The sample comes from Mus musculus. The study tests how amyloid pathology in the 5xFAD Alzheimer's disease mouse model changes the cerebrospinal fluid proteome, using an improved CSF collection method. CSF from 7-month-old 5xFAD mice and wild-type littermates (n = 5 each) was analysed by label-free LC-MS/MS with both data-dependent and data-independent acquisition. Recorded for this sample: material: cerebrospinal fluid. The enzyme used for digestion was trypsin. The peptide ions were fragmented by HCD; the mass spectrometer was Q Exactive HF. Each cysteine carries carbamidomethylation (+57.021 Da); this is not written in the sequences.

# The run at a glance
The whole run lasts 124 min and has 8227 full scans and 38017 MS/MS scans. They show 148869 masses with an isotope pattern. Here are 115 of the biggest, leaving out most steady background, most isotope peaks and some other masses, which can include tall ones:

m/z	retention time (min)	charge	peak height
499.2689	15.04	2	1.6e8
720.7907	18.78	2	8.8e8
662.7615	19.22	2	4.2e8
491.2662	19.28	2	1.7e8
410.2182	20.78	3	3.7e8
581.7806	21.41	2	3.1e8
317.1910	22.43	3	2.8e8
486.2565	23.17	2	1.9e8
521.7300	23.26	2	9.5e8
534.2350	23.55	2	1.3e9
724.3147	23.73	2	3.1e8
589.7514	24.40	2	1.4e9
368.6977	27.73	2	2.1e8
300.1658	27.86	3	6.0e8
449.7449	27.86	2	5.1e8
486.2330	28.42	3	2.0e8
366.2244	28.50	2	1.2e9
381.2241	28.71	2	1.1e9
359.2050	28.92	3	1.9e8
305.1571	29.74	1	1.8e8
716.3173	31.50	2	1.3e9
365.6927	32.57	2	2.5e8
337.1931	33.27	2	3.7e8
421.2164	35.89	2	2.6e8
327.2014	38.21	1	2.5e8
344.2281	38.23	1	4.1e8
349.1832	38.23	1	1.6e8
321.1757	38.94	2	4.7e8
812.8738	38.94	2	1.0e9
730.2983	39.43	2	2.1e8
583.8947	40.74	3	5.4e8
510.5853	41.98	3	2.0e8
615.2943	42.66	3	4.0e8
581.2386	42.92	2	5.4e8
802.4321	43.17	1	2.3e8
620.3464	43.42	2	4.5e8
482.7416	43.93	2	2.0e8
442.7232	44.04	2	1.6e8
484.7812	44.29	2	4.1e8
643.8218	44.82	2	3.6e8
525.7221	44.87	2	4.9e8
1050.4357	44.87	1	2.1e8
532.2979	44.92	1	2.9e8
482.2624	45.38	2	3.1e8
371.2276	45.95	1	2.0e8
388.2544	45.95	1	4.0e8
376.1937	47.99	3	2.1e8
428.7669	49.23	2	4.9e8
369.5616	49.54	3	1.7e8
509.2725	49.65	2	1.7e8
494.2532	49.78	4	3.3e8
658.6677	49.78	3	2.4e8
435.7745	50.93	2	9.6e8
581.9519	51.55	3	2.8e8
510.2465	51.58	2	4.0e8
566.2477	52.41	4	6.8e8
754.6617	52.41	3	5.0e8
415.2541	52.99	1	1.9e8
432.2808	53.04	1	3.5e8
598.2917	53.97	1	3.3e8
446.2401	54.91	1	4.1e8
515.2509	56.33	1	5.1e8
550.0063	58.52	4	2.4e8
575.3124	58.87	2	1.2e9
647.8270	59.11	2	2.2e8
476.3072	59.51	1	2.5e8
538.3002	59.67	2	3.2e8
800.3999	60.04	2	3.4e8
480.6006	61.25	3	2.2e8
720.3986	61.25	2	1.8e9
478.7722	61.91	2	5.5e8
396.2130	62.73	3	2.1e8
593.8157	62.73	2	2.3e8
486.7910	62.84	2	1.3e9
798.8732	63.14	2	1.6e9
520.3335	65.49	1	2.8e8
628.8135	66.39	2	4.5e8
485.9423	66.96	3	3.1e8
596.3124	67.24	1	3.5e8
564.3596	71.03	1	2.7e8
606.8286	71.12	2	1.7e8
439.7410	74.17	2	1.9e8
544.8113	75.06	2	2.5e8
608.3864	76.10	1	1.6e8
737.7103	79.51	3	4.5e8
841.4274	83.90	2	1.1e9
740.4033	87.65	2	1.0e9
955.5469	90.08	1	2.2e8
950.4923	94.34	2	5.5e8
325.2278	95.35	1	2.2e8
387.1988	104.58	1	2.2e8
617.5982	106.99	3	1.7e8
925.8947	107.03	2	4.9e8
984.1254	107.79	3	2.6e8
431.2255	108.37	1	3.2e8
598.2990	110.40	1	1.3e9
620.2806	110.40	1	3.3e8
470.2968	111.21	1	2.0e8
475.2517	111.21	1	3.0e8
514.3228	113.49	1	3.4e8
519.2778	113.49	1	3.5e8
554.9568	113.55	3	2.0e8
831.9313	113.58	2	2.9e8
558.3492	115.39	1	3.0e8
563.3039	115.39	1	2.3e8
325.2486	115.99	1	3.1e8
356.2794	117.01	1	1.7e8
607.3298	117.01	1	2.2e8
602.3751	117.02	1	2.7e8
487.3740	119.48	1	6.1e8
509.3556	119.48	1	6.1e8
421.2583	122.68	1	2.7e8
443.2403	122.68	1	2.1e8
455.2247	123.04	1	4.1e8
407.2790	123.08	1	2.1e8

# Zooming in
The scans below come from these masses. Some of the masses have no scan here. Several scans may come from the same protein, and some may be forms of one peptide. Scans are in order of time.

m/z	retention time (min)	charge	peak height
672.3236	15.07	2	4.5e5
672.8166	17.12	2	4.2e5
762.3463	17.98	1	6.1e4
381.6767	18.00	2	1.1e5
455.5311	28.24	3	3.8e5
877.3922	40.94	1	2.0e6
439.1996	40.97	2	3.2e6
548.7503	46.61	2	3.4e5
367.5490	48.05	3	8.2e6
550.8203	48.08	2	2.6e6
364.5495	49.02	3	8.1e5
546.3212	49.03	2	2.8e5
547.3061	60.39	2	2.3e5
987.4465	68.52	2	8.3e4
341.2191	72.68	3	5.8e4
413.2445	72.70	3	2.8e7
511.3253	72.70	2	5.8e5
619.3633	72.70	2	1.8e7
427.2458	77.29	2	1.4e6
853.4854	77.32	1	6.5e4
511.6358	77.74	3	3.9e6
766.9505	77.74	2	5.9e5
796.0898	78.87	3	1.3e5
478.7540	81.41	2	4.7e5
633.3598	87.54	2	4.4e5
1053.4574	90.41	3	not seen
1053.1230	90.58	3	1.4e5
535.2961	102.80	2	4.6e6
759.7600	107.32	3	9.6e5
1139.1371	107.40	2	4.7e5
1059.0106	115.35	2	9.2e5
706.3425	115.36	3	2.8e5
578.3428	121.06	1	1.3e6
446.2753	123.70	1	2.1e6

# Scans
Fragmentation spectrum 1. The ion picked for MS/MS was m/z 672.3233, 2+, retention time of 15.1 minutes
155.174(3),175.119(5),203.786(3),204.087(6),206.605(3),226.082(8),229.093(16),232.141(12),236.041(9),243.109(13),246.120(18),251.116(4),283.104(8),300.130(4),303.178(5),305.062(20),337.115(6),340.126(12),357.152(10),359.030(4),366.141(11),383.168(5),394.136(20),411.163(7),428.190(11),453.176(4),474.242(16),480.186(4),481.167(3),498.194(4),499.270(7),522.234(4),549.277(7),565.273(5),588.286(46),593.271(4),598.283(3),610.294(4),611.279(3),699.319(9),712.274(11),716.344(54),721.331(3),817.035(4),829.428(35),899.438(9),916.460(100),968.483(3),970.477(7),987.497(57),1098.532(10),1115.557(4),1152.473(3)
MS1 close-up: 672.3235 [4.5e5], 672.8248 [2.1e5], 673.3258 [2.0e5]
Putative IDs:
#1 GGNQASLQNGNAGR 99%
Protein: Extracellular superoxide dismutase [Cu-Zn] (Sod3, O09164)
Peak annotations:
  175.119 y1
  229.093 b3
  232.141 y2
  243.109 internal-NQ
  300.130 internal-GNQ
  303.178 y3
  340.126 b4-NH3
  357.152 b4
  411.163 b5-NH3
  428.190 b5
  474.242 y5
  498.194 b6-NH3
  549.277 y11-H2O++
  588.286 y6
  610.294 b7-H2O
  611.279 b7-NH3
  699.319 y7-NH3
  716.344 y7
  829.428 y8
  899.438 y9-NH3
  916.460 y9
  970.477 y10-NH3
  987.497 y10
  1098.532 y11-NH3
  1115.557 y11

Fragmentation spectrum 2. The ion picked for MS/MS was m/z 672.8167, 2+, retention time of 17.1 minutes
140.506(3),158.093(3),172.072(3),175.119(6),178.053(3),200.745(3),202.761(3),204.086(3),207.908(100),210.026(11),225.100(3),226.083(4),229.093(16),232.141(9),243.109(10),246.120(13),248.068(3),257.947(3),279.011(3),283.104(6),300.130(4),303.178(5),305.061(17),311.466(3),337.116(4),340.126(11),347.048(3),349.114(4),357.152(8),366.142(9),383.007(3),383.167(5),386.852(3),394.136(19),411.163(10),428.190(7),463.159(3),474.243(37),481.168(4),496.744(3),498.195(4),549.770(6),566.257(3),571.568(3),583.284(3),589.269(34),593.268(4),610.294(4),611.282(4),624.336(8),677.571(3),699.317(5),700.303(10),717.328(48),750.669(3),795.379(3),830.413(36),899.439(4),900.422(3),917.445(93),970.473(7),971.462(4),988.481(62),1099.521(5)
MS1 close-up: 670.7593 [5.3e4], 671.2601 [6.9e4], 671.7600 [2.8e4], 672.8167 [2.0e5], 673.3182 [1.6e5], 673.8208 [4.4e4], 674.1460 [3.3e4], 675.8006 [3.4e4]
Relative to scan 1, the neutral mass is about 0.99 Da heavier. Recurring here: that scan's b3, b4, b5, y1, y2, y3 and y5. Shifted by that mass: that scan's y6 to 589.269, y7 to 717.328, y8 to 830.413, y9 to 917.445, y10 to 988.481.
Putative IDs:
#1 GGNQASLQN[Deamidated]GNAGR 99%
Protein: Extracellular superoxide dismutase [Cu-Zn] (Sod3, O09164)
Peak annotations:
  158.093 y1-NH3
  172.072 internal-GN
  175.119 y1
  229.093 b3
  232.141 y2
  243.109 internal-NQ
  300.130 internal-GNQ
  303.178 y3
  340.126 b4-NH3
  357.152 b4
  411.163 b5-NH3
  428.190 b5
  474.243 y5
  498.195 b6-NH3
  549.770 y11-H2O++
  589.269 y6
  610.294 b7-H2O
  611.282 b7-NH3
  700.303 y7-NH3
  717.328 y7
  830.413 y8
  899.439 y9-H2O
  900.422 y9-NH3
  917.445 y9
  970.473 y10-H2O
  971.462 y10-NH3
  988.481 y10
  1099.521 y11-NH3

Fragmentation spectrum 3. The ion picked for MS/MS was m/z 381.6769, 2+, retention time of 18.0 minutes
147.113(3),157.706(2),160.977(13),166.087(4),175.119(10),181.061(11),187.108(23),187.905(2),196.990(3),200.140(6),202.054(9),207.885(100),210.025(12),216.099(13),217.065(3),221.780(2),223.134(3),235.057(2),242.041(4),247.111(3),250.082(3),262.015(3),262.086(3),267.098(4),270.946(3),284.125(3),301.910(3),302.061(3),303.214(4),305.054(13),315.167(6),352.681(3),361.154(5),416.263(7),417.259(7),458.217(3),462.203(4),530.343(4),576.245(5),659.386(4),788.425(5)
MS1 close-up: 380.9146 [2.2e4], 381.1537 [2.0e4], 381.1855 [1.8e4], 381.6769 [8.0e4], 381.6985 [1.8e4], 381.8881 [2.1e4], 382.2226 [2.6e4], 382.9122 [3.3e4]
Putative IDs:
#1 SQVM[Oxidation]NPA 95%
Protein: Corticosteroid-binding globulin (Serpina6, Q06770)
Peak annotations:
  187.108 y2
  216.099 b2
  284.125 y3-NH3
  315.167 b3
  462.203 b4
  576.245 b5

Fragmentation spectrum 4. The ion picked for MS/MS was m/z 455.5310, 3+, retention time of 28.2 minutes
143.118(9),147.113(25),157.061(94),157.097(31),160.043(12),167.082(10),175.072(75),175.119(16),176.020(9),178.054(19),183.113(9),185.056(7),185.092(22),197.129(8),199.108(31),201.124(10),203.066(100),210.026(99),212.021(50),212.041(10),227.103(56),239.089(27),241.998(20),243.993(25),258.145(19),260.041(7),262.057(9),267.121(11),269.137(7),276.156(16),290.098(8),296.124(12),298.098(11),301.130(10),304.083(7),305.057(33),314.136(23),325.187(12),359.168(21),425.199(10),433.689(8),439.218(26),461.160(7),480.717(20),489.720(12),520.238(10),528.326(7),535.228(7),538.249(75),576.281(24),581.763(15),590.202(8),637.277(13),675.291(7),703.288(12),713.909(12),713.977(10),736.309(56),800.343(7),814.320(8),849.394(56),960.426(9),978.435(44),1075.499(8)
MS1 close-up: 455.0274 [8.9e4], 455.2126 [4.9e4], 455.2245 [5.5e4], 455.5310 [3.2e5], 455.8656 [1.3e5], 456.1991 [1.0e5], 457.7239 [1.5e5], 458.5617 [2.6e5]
Putative IDs:
#1 SDSPEICHYEK 99%
Protein: Repulsive guidance molecule A (Rgma, Q6PCX7)
Peak annotations:
  147.113 y1
  157.097 internal-SP-CO
  167.082 internal-SP-H2O
  175.072 a2
  185.056 b2-H2O
  185.092 internal-SP
  199.108 internal-PE-CO
  203.066 b2
  227.103 internal-PE
  258.145 y2-H2O
  276.156 y2
  290.098 b3
  296.124 internal-SPE-H2O
  298.098 internal-CH
  301.130 internal-HY
  314.136 internal-SPE
  359.168 y8+++
  425.199 y6++
  439.218 y3
  461.160 internal-CHY
  480.717 y7-H2O++
  489.720 y7++
  538.249 y8++
  576.281 y4
  581.763 y9++
  590.202 internal-CHYE
  637.277 internal-PEICH
  736.309 y5
  800.343 internal-PEICHY
  849.394 y6
  960.426 y7-H2O
  978.435 y7
  1075.499 y8

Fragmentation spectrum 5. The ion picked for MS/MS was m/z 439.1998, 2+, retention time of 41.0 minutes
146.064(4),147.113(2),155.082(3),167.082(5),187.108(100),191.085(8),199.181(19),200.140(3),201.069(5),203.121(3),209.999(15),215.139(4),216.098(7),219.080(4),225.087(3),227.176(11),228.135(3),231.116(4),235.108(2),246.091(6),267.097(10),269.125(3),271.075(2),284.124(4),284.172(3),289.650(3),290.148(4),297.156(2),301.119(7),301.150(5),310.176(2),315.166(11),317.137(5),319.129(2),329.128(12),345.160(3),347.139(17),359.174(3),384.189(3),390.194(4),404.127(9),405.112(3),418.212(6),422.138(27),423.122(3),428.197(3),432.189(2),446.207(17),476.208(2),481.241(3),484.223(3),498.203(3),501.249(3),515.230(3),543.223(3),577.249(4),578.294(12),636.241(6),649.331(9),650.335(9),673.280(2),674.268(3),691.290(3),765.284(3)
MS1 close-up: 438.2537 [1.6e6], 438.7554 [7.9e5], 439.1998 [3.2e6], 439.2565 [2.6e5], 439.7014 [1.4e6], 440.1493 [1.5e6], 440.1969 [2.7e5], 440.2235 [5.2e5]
Against scan 3, this peptide measures about 115.05 Da heavier. The peaks in common include scan 3's y2. Moved by the same mass: that scan's b4 to 577.249 (b5 here), b5 to 691.290 (b6 here).
Putative IDs:
#1 MSQVMNPA 98%
Protein: Corticosteroid-binding globulin (Serpina6, Q06770)
Peak annotations:
  187.108 y2
  191.085 a2
  200.140 internal-QV-CO
  201.069 b2-H2O
  203.121 internal-VM-CO
  216.098 internal-SQ
  219.080 b2
  228.135 internal-QV
  231.116 internal-VM
  246.091 internal-MN
  284.124 y3-NH3
  297.156 internal-SQV-H2O
  301.150 y3
  315.166 internal-SQV
  329.128 b3-H2O
  345.160 internal-VMN
  347.139 b3
  359.174 internal-QVM
  418.212 a4
  428.197 b4-H2O
  432.189 y4
  446.207 b4
  577.249 b5
  673.280 b6-H2O
  674.268 b6-NH3
  691.290 b6

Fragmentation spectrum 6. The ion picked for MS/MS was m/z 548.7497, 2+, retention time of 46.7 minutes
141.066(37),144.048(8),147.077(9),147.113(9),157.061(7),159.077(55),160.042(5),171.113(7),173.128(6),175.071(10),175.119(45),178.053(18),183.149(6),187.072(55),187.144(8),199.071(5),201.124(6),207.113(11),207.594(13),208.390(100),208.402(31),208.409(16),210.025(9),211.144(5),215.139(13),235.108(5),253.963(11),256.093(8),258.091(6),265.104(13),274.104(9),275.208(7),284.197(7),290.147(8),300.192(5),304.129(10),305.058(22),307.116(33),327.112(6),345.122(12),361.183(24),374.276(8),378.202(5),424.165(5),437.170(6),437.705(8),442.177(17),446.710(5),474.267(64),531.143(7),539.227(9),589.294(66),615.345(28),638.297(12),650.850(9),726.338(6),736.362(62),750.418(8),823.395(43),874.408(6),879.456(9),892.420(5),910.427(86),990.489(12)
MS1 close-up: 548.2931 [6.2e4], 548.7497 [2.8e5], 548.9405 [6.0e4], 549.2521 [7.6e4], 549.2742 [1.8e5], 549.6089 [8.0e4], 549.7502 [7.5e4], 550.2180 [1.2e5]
Putative IDs:
#1 GESSFDLADR 99%
Protein: Extracellular superoxide dismutase [Cu-Zn] (Sod3, O09164)
Peak annotations:
  147.077 internal-SS-CO
  157.061 internal-SS-H2O
  159.077 a2
  175.071 internal-SS
  175.119 y1
  187.072 b2
  207.113 internal-SF-CO
  235.108 internal-SF
  256.093 b3-H2O
  274.104 b3
  290.147 y2
  361.183 y3
  437.170 internal-SSFD
  446.710 y8-H2O++
  474.267 y4
  589.294 y5
  736.362 y6
  823.395 y7
  892.420 y8-H2O
  910.427 y8

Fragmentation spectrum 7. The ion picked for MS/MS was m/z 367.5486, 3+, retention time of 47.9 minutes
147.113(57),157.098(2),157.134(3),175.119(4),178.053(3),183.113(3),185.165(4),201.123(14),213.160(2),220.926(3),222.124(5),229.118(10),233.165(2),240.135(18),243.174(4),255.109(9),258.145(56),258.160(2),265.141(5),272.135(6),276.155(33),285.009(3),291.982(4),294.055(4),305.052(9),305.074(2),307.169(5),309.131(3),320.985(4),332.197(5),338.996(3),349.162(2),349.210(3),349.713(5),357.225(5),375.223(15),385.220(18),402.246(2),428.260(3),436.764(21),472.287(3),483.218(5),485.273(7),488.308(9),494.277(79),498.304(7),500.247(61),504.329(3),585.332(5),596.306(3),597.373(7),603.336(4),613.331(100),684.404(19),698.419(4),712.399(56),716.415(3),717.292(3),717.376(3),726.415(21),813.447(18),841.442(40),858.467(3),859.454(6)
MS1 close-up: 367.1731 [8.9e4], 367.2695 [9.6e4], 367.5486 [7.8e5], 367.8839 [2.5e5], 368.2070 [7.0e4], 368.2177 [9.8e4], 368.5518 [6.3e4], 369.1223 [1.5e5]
Putative IDs:
#1 IDRLDLVEK 99%
Protein: Extracellular superoxide dismutase [Cu-Zn] (Sod3, O09164)
Peak annotations:
  147.113 y1
  185.165 internal-LV-CO
  201.123 a2
  213.160 internal-LV
  229.118 b2
  258.145 y2-H2O
  272.135 internal-DR
  276.155 y2
  307.169 b5++
  357.225 a3
  375.223 y3
  385.220 b3
  436.764 y7++
  485.273 y8-H2O++
  488.308 y4
  494.277 y8++
  498.304 b4
  500.247 internal-DRLD
  585.332 a5
  596.306 b5-NH3
  603.336 y5
  613.331 b5
  698.419 a6
  716.415 y6
  726.415 b6

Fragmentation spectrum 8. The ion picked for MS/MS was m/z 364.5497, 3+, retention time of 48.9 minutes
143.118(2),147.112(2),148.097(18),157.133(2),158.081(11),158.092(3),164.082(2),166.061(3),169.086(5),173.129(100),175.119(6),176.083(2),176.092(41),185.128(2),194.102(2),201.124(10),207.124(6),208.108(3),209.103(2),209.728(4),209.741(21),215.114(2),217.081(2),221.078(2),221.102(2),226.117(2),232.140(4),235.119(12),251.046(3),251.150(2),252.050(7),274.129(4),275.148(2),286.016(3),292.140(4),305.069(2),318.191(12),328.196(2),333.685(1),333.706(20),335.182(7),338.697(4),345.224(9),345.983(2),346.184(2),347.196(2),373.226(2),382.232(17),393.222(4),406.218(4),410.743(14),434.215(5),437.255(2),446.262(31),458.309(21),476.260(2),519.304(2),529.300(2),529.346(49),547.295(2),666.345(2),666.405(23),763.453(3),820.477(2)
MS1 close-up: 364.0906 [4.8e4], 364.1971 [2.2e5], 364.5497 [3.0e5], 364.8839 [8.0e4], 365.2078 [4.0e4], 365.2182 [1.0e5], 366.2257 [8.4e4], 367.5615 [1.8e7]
Putative IDs:
#1 SLAGPHAILGR 99%
Protein: Extracellular superoxide dismutase [Cu-Zn] (Sod3, O09164)
Peak annotations:
  157.133 internal-LA-CO
  158.092 y1-NH3
  173.129 a2
  175.119 y1
  185.128 internal-LA
  201.124 b2
  207.124 internal-PH-CO
  209.103 internal-HA
  215.114 y2-NH3
  226.117 internal-AGP
  232.140 y2
  235.119 internal-PH
  292.140 internal-GPH
  328.196 y3-NH3
  333.706 y6++
  345.224 y3
  382.232 y7++
  410.743 y8++
  446.262 y9++
  458.309 y4
  529.346 y5
  666.405 y6
  763.453 y7
  820.477 y8

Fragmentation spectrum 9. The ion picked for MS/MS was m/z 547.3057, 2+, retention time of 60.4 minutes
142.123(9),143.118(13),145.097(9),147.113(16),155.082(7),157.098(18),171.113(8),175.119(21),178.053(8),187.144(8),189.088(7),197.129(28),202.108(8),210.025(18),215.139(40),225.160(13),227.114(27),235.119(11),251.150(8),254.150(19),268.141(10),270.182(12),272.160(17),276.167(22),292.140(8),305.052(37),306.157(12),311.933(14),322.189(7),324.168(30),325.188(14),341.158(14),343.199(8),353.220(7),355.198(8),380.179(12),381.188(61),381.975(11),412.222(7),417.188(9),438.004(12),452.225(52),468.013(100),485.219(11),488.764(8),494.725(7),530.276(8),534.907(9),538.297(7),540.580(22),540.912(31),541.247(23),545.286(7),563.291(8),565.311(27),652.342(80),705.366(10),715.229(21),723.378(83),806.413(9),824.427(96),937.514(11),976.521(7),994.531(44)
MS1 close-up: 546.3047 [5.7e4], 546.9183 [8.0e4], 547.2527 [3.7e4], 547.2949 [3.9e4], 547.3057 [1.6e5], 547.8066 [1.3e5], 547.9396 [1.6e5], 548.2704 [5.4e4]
Putative IDs:
#1 VGLTASLAGPHA 99%
Protein: Extracellular superoxide dismutase [Cu-Zn] (Sod3, O09164)
Peak annotations:
  143.118 internal-GL-CO
  155.082 internal-GP
  157.098 b2
  171.113 internal-GL
  187.144 internal-LT-CO
  197.129 internal-LT-H2O
  215.139 internal-LT
  227.114 y2
  235.119 internal-PH
  254.150 internal-GLT-H2O
  270.182 b3
  272.160 internal-GLT
  292.140 internal-GPH
  306.157 y3-H2O
  324.168 y3
  343.199 internal-GLTA
  353.220 b4-H2O
  381.188 y4
  452.225 y5
  488.764 y11-H2O++
  538.297 parent-H2O++
  565.311 y6
  652.342 y7
  705.366 y8-H2O
  723.378 y8
  806.413 y9-H2O
  824.427 y9
  937.514 y10
  976.521 y11-H2O
  994.531 y11

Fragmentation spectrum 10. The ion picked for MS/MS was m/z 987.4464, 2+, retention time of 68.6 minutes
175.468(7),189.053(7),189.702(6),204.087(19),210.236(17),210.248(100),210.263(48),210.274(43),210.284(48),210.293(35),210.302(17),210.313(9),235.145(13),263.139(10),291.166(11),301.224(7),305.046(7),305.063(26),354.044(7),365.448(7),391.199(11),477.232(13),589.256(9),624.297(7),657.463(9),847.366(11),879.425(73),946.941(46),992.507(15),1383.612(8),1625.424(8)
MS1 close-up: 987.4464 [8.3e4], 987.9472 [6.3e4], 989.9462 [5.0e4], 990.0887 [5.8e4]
Putative IDs:
#1 VYQAEM[Oxidation]DELPSAFADGSK 90%
Protein: Repulsive guidance molecule A (Rgma, Q6PCX7)
Peak annotations:
  235.145 a2
  263.139 b2
  291.166 y3
  391.199 b3
  477.232 y5
  624.297 y6
  847.366 y16-H2O++
  879.425 y9
  992.507 y10
  1383.612 y13

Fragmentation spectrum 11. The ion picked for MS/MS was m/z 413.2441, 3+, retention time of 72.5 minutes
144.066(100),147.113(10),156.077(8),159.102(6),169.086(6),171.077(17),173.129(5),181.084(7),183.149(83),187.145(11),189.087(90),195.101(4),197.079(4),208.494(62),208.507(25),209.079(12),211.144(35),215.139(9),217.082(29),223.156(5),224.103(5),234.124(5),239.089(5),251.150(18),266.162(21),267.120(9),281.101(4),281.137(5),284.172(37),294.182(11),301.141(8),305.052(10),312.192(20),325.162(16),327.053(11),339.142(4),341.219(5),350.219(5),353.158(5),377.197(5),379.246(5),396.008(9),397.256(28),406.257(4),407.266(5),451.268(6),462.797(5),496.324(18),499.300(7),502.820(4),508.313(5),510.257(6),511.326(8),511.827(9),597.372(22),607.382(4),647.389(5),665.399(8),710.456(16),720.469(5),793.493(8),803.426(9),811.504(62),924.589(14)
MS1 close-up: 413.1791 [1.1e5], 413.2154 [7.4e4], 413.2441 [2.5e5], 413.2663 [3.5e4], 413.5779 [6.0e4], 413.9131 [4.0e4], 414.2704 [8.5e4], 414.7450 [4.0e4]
Putative IDs:
#1 DTPLTLTVLHK 99%
Protein: Corticosteroid-binding globulin (Serpina6, Q06770)
Peak annotations:
  147.113 y1
  189.087 a2
  217.082 b2
  266.162 y2-H2O
  284.172 y2
  294.182 internal-TPL-H2O
  312.192 internal-TPL
  341.219 y9+++
  350.219 internal-VLH
  379.246 y3-H2O
  397.256 y3
  406.257 y7++
  451.268 internal-TVLH
  462.797 y8++
  496.324 y4
  510.257 b5-H2O
  511.326 y9++
  511.827 y9++ isotope
  597.372 y5
  710.456 y6
  793.493 y7-H2O
  811.504 y7
  924.589 y8

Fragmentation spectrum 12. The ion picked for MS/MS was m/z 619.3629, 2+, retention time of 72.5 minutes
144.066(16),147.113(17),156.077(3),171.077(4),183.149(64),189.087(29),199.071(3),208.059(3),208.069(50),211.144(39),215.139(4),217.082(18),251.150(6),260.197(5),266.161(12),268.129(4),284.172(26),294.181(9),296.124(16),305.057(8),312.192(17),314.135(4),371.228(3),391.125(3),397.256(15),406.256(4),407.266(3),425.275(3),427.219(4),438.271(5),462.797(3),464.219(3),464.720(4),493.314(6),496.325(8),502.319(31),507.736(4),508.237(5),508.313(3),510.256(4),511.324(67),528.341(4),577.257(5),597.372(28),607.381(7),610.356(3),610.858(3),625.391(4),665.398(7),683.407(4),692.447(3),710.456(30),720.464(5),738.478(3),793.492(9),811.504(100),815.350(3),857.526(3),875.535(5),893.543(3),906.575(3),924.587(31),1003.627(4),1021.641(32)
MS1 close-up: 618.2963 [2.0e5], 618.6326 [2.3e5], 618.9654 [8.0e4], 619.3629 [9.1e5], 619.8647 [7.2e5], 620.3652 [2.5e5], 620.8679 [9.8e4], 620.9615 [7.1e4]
The same neutral mass as scan 11, in a different charge state and at about the same time. Shared peaks include scan 11's y4, y5, y6, y7, y7++, y8, y8++ and y9++.
Putative IDs:
#1 DTPLTLTVLHK 99%
Protein: Corticosteroid-binding globulin (Serpina6, Q06770)
Peak annotations:
  147.113 y1
  183.149 internal-PL-CO
  189.087 a2
  199.071 b2-H2O
  211.144 internal-PL
  215.139 internal-LT
  217.082 b2
  251.150 internal-LH
  266.161 y2-H2O
  284.172 y2
  294.181 internal-TPL-H2O
  296.124 b3-H2O
  312.192 internal-TPL
  314.135 b3
  397.256 y3
  406.256 y7++
  425.275 internal-PLTL
  427.219 b4
  462.797 y8++
  496.325 y4
  502.319 y9-H2O++
  510.256 b5-H2O
  511.324 y9++
  597.372 y5
  610.356 parent-H2O++
  610.858 parent-H2O++ isotope
  625.391 internal-PLTLTV
  692.447 y6-H2O
  710.456 y6
  793.492 y7-H2O
  811.504 y7
  906.575 y8-H2O
  924.587 y8
  1003.627 y9-H2O
  1021.641 y9

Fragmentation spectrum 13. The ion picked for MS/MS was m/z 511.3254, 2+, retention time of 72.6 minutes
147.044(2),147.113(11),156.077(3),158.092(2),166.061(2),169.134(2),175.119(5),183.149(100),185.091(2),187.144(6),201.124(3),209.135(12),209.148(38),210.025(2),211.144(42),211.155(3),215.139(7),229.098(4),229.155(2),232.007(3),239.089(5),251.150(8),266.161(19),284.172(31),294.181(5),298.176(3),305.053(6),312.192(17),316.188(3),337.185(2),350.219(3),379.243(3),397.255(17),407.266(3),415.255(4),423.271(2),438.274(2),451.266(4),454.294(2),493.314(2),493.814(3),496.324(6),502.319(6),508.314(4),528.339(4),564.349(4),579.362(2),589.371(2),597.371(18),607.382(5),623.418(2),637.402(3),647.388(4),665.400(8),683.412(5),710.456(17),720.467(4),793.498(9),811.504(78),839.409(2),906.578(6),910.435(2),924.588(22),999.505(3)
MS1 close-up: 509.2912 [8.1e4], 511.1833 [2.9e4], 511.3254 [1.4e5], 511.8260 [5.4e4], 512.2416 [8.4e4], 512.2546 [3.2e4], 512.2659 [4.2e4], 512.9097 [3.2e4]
Compared with scan 11, this peptide measures about 216.07 Da lighter. The two peak together, so the shorter may have broken off the longer in the ion source. Recurring here: that scan's y1, y2, y3, y4, y5, y6, y7 and y8.
Putative IDs:
#1 PLTLTVLHK 99%
Protein: Corticosteroid-binding globulin (Serpina6, Q06770)
Peak annotations:
  147.113 y1
  183.149 a2
  187.144 internal-LT-CO
  201.124 internal-TV
  211.144 b2
  215.139 internal-LT
  251.150 internal-LH
  266.161 y2-H2O
  284.172 y2
  294.181 b3-H2O
  298.176 internal-TLT-H2O
  312.192 b3
  316.188 internal-TLT
  350.219 internal-VLH
  379.243 y3-H2O
  397.255 y3
  407.266 b4-H2O
  415.255 internal-TLTV
  438.274 b8++
  451.266 internal-TVLH
  496.324 y4
  502.319 parent-H2O++
  508.314 b5-H2O
  579.362 y5-H2O
  597.371 y5
  607.382 b6-H2O
  710.456 y6
  720.467 b7-H2O
  793.498 y7-H2O
  811.504 y7
  906.578 y8-H2O
  924.588 y8

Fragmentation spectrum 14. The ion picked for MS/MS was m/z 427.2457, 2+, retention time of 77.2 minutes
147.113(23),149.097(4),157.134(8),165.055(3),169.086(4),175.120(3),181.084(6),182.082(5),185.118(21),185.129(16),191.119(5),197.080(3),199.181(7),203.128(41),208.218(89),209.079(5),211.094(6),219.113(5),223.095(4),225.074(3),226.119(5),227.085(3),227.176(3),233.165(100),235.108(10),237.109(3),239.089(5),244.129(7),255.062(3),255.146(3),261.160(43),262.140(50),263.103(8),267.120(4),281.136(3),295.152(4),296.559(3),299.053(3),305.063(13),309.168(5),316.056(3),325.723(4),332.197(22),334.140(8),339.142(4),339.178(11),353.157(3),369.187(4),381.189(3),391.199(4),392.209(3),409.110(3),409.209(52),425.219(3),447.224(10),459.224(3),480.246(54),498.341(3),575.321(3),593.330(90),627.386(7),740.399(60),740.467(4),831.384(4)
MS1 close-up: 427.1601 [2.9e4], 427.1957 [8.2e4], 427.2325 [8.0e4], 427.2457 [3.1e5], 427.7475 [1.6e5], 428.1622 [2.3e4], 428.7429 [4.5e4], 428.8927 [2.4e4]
Putative IDs:
#1 IFLAFDK 99%
Protein: Corticosteroid-binding globulin (Serpina6, Q06770)
Peak annotations:
  147.113 y1
  157.134 internal-LA-CO
  185.129 internal-LA
  191.119 internal-AF-CO
  219.113 internal-AF
  233.165 a2
  235.108 internal-FD-CO
  244.129 y2-H2O
  261.160 b2
  262.140 y2
  263.103 internal-FD
  332.197 internal-FLA
  334.140 internal-AFD
  391.199 y3-H2O
  409.209 y3
  447.224 internal-LAFD
  480.246 y4
  575.321 y5-H2O
  593.330 y5
  740.399 y6

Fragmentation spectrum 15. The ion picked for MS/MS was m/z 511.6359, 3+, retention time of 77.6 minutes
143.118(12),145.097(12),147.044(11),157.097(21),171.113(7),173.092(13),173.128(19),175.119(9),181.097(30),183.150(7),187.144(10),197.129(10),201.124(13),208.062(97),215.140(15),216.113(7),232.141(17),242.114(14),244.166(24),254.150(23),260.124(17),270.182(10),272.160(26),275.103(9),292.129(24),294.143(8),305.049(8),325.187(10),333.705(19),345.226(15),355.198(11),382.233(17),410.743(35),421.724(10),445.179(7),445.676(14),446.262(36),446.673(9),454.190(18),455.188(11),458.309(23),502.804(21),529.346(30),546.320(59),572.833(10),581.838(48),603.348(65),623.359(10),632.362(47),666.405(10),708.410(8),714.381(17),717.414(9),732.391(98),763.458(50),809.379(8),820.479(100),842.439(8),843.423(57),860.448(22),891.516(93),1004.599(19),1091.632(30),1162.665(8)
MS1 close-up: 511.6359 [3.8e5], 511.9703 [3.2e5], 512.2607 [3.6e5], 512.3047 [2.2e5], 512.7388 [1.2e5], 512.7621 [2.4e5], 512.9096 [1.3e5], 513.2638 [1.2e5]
Against scan 9, this peptide measures about 439.29 Da heavier. Recurring here: that scan's b2 and b3. Moved by the same mass: that scan's y2 to 666.405 (y6 here), y3 to 763.458 (y7 here), y4 to 820.479 (y8 here), y5 to 891.516 (y9 here), y6 to 1004.599 (y10 here).
Putative IDs:
#1 VGLTASLAGPHAILGR 99%
Protein: Extracellular superoxide dismutase [Cu-Zn] (Sod3, O09164)
Peak annotations:
  143.118 internal-GL-CO
  145.097 internal-TA-CO
  157.097 b2
  171.113 internal-GL
  173.092 internal-TA
  173.128 internal-SL-CO
  175.119 y1
  187.144 internal-LT-CO
  197.129 internal-LT-H2O
  201.124 internal-SL
  215.140 internal-LT
  232.141 y2
  242.114 internal-TAS-H2O
  254.150 internal-GLT-H2O
  260.124 internal-TAS
  270.182 b3
  272.160 internal-GLT
  333.705 y6++
  345.226 y3
  382.233 y7++
  410.743 y8++
  446.262 y9++
  458.309 y4
  502.804 y10++
  529.346 y5
  546.320 y11++
  572.833 y12-H2O++
  581.838 y12++
  623.359 y13-H2O++
  632.362 y13++
  666.405 y6
  708.410 y15-H2O++
  717.414 y15++
  763.458 y7
  820.479 y8
  891.516 y9
  1004.599 y10
  1091.632 y11
  1162.665 y12

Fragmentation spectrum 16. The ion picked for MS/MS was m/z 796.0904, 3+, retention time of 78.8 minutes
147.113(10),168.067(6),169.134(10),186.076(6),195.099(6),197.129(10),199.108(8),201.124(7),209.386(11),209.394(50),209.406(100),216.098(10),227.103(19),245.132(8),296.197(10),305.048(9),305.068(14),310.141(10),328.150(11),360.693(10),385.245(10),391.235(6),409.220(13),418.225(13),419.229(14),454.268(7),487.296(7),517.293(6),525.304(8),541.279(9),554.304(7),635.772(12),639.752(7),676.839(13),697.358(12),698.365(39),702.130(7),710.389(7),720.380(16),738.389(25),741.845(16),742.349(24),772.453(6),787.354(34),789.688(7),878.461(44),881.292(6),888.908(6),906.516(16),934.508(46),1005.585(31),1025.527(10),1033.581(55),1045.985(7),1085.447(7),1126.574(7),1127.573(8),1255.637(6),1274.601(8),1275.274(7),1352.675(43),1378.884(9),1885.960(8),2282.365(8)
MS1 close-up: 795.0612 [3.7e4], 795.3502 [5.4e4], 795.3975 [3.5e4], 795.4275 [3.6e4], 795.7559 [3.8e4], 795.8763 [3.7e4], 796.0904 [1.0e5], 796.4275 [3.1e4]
Putative IDs:
#1 RPAAASPSPVVPETFPYETAVAK via the M+1 peak 90%
Protein: Repulsive guidance molecule A (Rgma, Q6PCX7)
Peak annotations:
  147.113 y1
  201.124 y2-NH3
  296.197 internal-PVV
  310.141 internal-PET-H2O
  328.150 internal-PET
  360.693 b8-H2O++
  409.220 b9-H2O++
  418.225 b9++
  517.293 b11++
  554.304 b6
  676.839 y12++
  720.380 b8-H2O
  738.389 b8
  878.461 y8
  906.516 a10
  934.508 b10
  1005.585 a11
  1025.527 y9
  1033.581 b11
  1126.574 y10
  1127.573 y10 isotope
  1352.675 y12

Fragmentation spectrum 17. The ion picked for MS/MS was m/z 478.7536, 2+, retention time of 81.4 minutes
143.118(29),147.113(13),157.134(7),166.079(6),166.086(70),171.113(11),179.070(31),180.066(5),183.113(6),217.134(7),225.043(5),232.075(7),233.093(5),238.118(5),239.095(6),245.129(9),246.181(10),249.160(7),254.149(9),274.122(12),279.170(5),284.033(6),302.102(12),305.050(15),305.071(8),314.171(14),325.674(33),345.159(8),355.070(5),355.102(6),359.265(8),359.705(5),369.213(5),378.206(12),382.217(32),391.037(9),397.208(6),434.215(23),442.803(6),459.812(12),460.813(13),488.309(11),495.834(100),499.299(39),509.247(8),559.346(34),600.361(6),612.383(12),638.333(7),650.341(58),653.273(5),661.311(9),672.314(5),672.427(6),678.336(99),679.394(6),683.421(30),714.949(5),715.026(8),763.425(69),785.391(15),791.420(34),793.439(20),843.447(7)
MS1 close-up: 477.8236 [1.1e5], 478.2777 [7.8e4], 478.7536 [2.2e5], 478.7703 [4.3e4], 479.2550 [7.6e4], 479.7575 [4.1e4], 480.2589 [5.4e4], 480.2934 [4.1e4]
Putative IDs:
#1 YNRPFIF 95%
Protein: Corticosteroid-binding globulin (Serpina6, Q06770)
Peak annotations:
  166.086 y1
  279.170 y2
  434.215 b3
  650.341 a5
  661.311 b5-NH3
  678.336 b5
  679.394 y5
  763.425 a6
  791.420 b6
  793.439 y6

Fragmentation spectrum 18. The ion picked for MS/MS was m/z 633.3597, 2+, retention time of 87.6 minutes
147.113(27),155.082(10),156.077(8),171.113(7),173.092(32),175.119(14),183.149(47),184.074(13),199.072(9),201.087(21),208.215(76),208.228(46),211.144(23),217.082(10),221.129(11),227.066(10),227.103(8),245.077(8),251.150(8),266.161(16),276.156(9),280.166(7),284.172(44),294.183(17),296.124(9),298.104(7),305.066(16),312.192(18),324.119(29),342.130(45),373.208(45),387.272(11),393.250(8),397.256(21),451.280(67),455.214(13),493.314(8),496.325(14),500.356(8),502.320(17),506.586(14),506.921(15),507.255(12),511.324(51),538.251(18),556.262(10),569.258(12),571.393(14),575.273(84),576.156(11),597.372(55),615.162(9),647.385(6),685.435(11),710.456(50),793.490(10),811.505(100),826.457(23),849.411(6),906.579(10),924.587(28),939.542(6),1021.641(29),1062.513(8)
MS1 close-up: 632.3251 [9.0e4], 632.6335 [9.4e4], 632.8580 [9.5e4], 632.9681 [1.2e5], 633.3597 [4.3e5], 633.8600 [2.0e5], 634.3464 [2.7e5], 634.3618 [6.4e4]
Against scan 12, the neutral mass is about 27.99 Da heavier. The peaks in common include scan 12's y3, y4, y5, y6, y7, y8, y9 and y9++. Shifted by that mass: scan 12's b2 to 245.077, b3 to 342.130, b4 to 455.214.
Putative IDs:
#1 [Formyl]-DTPLTLTVLHK 85%
#2 none of these 15%
Protein: Corticosteroid-binding globulin (Serpina6, Q06770)
Peak annotations:
  147.113 y1
  183.149 internal-PL-CO
  211.144 internal-PL
  217.082 a2
  227.066 b2-H2O
  245.077 b2
  251.150 internal-LH
  266.161 y2-H2O
  284.172 y2
  294.183 internal-TPL-H2O
  312.192 internal-TPL
  324.119 b3-H2O
  342.130 b3
  397.256 y3
  455.214 b4
  496.325 y4
  502.320 y9-H2O++
  511.324 y9++
  538.251 b5-H2O
  556.262 b5
  597.372 y5
  710.456 y6
  793.490 y7-H2O
  811.505 y7
  906.579 y8-H2O
  924.587 y8
  1021.641 y9

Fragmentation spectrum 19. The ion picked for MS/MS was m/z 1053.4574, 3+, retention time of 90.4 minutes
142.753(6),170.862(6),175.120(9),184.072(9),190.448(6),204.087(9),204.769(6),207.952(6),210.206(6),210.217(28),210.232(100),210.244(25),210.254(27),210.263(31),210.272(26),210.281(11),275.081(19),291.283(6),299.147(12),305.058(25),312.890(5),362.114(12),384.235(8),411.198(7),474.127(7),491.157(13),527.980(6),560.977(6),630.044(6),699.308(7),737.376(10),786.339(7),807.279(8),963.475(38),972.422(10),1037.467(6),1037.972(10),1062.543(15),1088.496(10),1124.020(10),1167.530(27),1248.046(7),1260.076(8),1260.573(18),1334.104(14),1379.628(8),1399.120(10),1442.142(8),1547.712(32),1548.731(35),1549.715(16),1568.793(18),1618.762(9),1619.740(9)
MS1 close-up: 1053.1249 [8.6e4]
Putative IDs:
#1 CNSEFWSATSSGSHAPASDDVPEFCAALR via the M+2 peak 90%
Protein: Repulsive guidance molecule A (Rgma, Q6PCX7)
Peak annotations:
  175.120 y1
  275.081 b2
  362.114 b3
  474.127 b4-NH3
  491.157 b4
  737.376 y6
  807.279 b6-NH3
  963.475 y8
  1037.467 y20++
  1037.972 y20++ isotope
  1062.543 y9
  1260.076 y24++
  1260.573 y24++ isotope
  1379.628 y12
  1547.712 y14
  1618.762 y15

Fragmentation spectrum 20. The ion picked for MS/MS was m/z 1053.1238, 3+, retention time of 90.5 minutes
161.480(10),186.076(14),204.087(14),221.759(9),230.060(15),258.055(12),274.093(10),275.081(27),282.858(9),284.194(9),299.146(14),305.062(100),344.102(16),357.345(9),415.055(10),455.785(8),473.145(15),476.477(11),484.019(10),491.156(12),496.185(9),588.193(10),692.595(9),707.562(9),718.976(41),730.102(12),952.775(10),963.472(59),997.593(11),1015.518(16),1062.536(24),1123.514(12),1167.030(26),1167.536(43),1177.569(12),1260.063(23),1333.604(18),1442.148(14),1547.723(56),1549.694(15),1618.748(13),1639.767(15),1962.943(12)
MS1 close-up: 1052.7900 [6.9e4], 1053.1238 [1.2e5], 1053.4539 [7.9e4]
Putative IDs:
#1 CNSEFWSATSSGSHAPASDDVPEFCAALR via the M+1 peak 90%
Protein: Repulsive guidance molecule A (Rgma, Q6PCX7)
Peak annotations:
  258.055 b2-NH3
  275.081 b2
  344.102 b3-H2O
  473.145 b4-H2O
  491.156 b4
  963.472 y8
  1062.536 y9
  1123.514 y22++
  1167.030 y23++
  1167.536 y23++ isotope
  1177.569 y10
  1260.063 y24++
  1333.604 y25++
  1547.723 y14
  1618.748 y15

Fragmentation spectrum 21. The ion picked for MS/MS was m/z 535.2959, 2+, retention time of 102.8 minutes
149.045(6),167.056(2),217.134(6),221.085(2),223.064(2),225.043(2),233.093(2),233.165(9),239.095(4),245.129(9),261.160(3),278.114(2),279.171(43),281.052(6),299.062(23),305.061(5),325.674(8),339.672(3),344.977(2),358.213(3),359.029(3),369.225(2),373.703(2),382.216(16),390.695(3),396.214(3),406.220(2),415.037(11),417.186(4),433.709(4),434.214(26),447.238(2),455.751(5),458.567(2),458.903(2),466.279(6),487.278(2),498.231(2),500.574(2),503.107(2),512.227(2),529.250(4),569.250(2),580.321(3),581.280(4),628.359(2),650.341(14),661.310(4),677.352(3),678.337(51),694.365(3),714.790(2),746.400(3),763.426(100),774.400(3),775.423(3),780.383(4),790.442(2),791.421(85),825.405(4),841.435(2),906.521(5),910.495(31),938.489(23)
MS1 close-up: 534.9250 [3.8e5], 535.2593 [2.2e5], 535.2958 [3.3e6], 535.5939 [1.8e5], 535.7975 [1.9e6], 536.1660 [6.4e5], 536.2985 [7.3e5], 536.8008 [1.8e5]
Compared with scan 17, the neutral mass is about 113.08 Da heavier. Recurring here: scan 17's b3, b5 and b6. Moved by the same mass: scan 17's y1 to 279.171 (y2 here), y6 to 906.521 (y7 here).
Putative IDs:
#1 YNRPFIFL 99%
Protein: Corticosteroid-binding globulin (Serpina6, Q06770)
Peak annotations:
  217.134 internal-PF-CO
  245.129 internal-PF
  261.160 y2-H2O
  278.114 b2
  279.171 y2
  339.672 b5++
  358.213 internal-PFI
  396.214 b6++
  406.220 a3
  417.186 b3-NH3
  434.214 b3
  650.341 a5
  661.310 b5-NH3
  678.337 b5
  763.426 a6
  774.400 b6-NH3
  791.421 b6
  906.521 y7
  910.495 a7
  938.489 b7

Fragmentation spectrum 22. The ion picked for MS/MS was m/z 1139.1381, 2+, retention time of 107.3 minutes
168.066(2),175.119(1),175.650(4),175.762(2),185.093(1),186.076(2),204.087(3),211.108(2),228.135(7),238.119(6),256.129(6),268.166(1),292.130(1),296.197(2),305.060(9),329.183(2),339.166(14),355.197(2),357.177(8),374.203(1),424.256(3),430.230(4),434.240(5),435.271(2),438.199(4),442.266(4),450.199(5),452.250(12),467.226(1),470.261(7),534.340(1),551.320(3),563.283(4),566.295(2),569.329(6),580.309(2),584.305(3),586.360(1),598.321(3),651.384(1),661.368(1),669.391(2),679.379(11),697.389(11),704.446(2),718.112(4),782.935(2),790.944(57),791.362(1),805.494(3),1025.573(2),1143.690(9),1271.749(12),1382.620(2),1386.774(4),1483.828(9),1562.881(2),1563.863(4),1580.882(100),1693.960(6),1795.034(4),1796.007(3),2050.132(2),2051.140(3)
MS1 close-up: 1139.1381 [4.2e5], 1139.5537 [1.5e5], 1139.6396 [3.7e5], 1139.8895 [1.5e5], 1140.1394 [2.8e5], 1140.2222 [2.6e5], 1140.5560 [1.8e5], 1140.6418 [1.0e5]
Putative IDs:
#1 VQPSATLPPDQPQITGLVLFR 99%
Protein: Extracellular superoxide dismutase [Cu-Zn] (Sod3, O09164)
Peak annotations:
  175.119 y1
  185.093 internal-PS
  211.108 b2-NH3
  228.135 b2
  238.119 internal-PSA-H2O
  256.129 internal-PSA
  357.177 internal-PSAT
  435.271 y3
  438.199 internal-PPDQ
  470.261 internal-PSATL
  534.340 y4
  566.295 b6-H2O
  584.305 b6
  669.391 a7
  679.379 b7-H2O
  697.389 b7
  704.446 y6
  790.944 y14++
  805.494 y7
  1025.573 y19++
  1143.690 y10
  1271.749 y11
  1386.774 y12
  1483.828 y13
  1562.881 y14-H2O
  1563.863 y14-NH3
  1580.882 y14
  1693.960 y15
  2050.132 y19
  2051.140 y19 isotope

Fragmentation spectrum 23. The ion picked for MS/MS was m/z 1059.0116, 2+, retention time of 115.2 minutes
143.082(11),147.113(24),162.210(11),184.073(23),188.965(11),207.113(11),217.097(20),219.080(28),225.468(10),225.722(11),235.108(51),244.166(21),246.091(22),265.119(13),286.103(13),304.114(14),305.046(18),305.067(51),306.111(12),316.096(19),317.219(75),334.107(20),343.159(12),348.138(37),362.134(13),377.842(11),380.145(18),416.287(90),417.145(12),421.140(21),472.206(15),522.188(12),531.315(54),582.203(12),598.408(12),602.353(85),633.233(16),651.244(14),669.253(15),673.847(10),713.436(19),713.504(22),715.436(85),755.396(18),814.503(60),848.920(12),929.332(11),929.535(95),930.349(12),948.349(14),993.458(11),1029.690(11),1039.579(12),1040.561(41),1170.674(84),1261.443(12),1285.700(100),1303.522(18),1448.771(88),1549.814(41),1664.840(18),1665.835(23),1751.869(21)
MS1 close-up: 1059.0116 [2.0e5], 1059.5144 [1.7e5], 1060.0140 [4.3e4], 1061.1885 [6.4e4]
Putative IDs:
#1 FSMSDTYDLQDVLADVGIK 99%
Protein: Corticosteroid-binding globulin (Serpina6, Q06770)
Peak annotations:
  147.113 y1
  207.113 a2
  217.097 b2-H2O
  219.080 internal-SM
  235.108 b2
  265.119 internal-TY
  286.103 internal-SDT-H2O
  304.114 internal-SDT
  306.111 internal-SMS
  316.096 internal-MSD-H2O
  317.219 y3
  334.107 internal-MSD
  343.159 internal-QDV
  348.138 b3-H2O
  362.134 internal-DTY-H2O
  380.145 internal-DTY
  416.287 y4
  421.140 internal-SMSD
  472.206 internal-DLQD
  531.315 y5
  602.353 y6
  651.244 b6-H2O
  669.253 b6
  715.436 y7
  814.503 y8
  929.332 b8-H2O
  929.535 y9
  1039.579 y10-H2O
  1040.561 y10-NH3
  1170.674 y11
  1285.700 y12
  1303.522 b11
  1448.771 y13
  1549.814 y14
  1664.840 y15
  1665.835 y15 isotope
  1751.869 y16

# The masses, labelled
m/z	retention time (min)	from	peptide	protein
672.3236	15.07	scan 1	GGNQASLQNGNAGR	Sod3
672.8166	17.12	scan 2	GGNQASLQN[Deamidated]GNAGR	Sod3
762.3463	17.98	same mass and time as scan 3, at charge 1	SQVM[Oxidation]NPA	Serpina6
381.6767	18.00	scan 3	SQVM[Oxidation]NPA	Serpina6
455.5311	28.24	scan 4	SDSPEICHYEK	Rgma
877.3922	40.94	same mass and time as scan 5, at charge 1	MSQVMNPA	Serpina6
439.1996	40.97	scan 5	MSQVMNPA	Serpina6
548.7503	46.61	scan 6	GESSFDLADR	Sod3
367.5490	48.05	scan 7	IDRLDLVEK	Sod3
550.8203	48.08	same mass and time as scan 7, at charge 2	IDRLDLVEK	Sod3
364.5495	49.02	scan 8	SLAGPHAILGR	Sod3
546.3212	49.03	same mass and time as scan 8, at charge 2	SLAGPHAILGR	Sod3
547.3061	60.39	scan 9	VGLTASLAGPHA	Sod3
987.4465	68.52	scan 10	VYQAEM[Oxidation]DELPSAFADGSK	Rgma
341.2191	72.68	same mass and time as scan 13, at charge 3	PLTLTVLHK	Serpina6
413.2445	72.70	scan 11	DTPLTLTVLHK	Serpina6
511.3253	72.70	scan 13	PLTLTVLHK	Serpina6
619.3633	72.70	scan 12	DTPLTLTVLHK	Serpina6
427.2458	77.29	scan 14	IFLAFDK	Serpina6
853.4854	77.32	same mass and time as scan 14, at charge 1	IFLAFDK	Serpina6
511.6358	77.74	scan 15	VGLTASLAGPHAILGR	Sod3
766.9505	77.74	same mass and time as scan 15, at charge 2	VGLTASLAGPHAILGR	Sod3
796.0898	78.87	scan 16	RPAAASPSPVVPETFPYETAVAK via the M+1 peak	Rgma
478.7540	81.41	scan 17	YNRPFIF	Serpina6
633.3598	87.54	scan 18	[Formyl]-DTPLTLTVLHK	Serpina6
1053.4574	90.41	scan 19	CNSEFWSATSSGSHAPASDDVPEFCAALR via the M+2 peak	Rgma
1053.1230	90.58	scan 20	CNSEFWSATSSGSHAPASDDVPEFCAALR via the M+1 peak	Rgma
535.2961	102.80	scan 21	YNRPFIFL	Serpina6
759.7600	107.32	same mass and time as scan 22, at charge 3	VQPSATLPPDQPQITGLVLFR	Sod3
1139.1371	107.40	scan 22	VQPSATLPPDQPQITGLVLFR	Sod3
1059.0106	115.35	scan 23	FSMSDTYDLQDVLADVGIK	Serpina6
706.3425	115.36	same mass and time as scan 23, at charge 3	FSMSDTYDLQDVLADVGIK	Serpina6
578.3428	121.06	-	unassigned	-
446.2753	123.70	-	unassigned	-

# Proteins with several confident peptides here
- Scans 1, 2, 6, 7, 8, 9, 15 and 22: 7 peptides of Extracellular superoxide dismutase [Cu-Zn] (Sod3, O09164). These scans cover residues 23-32, 39-47, 79-99, 175-190 and 204-217 of its 251 residues.
- Scans 3, 5, 11, 12, 13, 14, 17, 18, 21 and 23: 8 peptides of Corticosteroid-binding globulin (Serpina6, Q06770). These scans cover residues 297-315, 330-340, 371-382 and 390-397 of its 397 residues.
- Scans 4, 10, 16, 19 and 20: 4 peptides of Repulsive guidance molecule A (Rgma, Q6PCX7). These scans cover residues 53-81, 140-150, 232-249 and 340-362 of its 454 residues.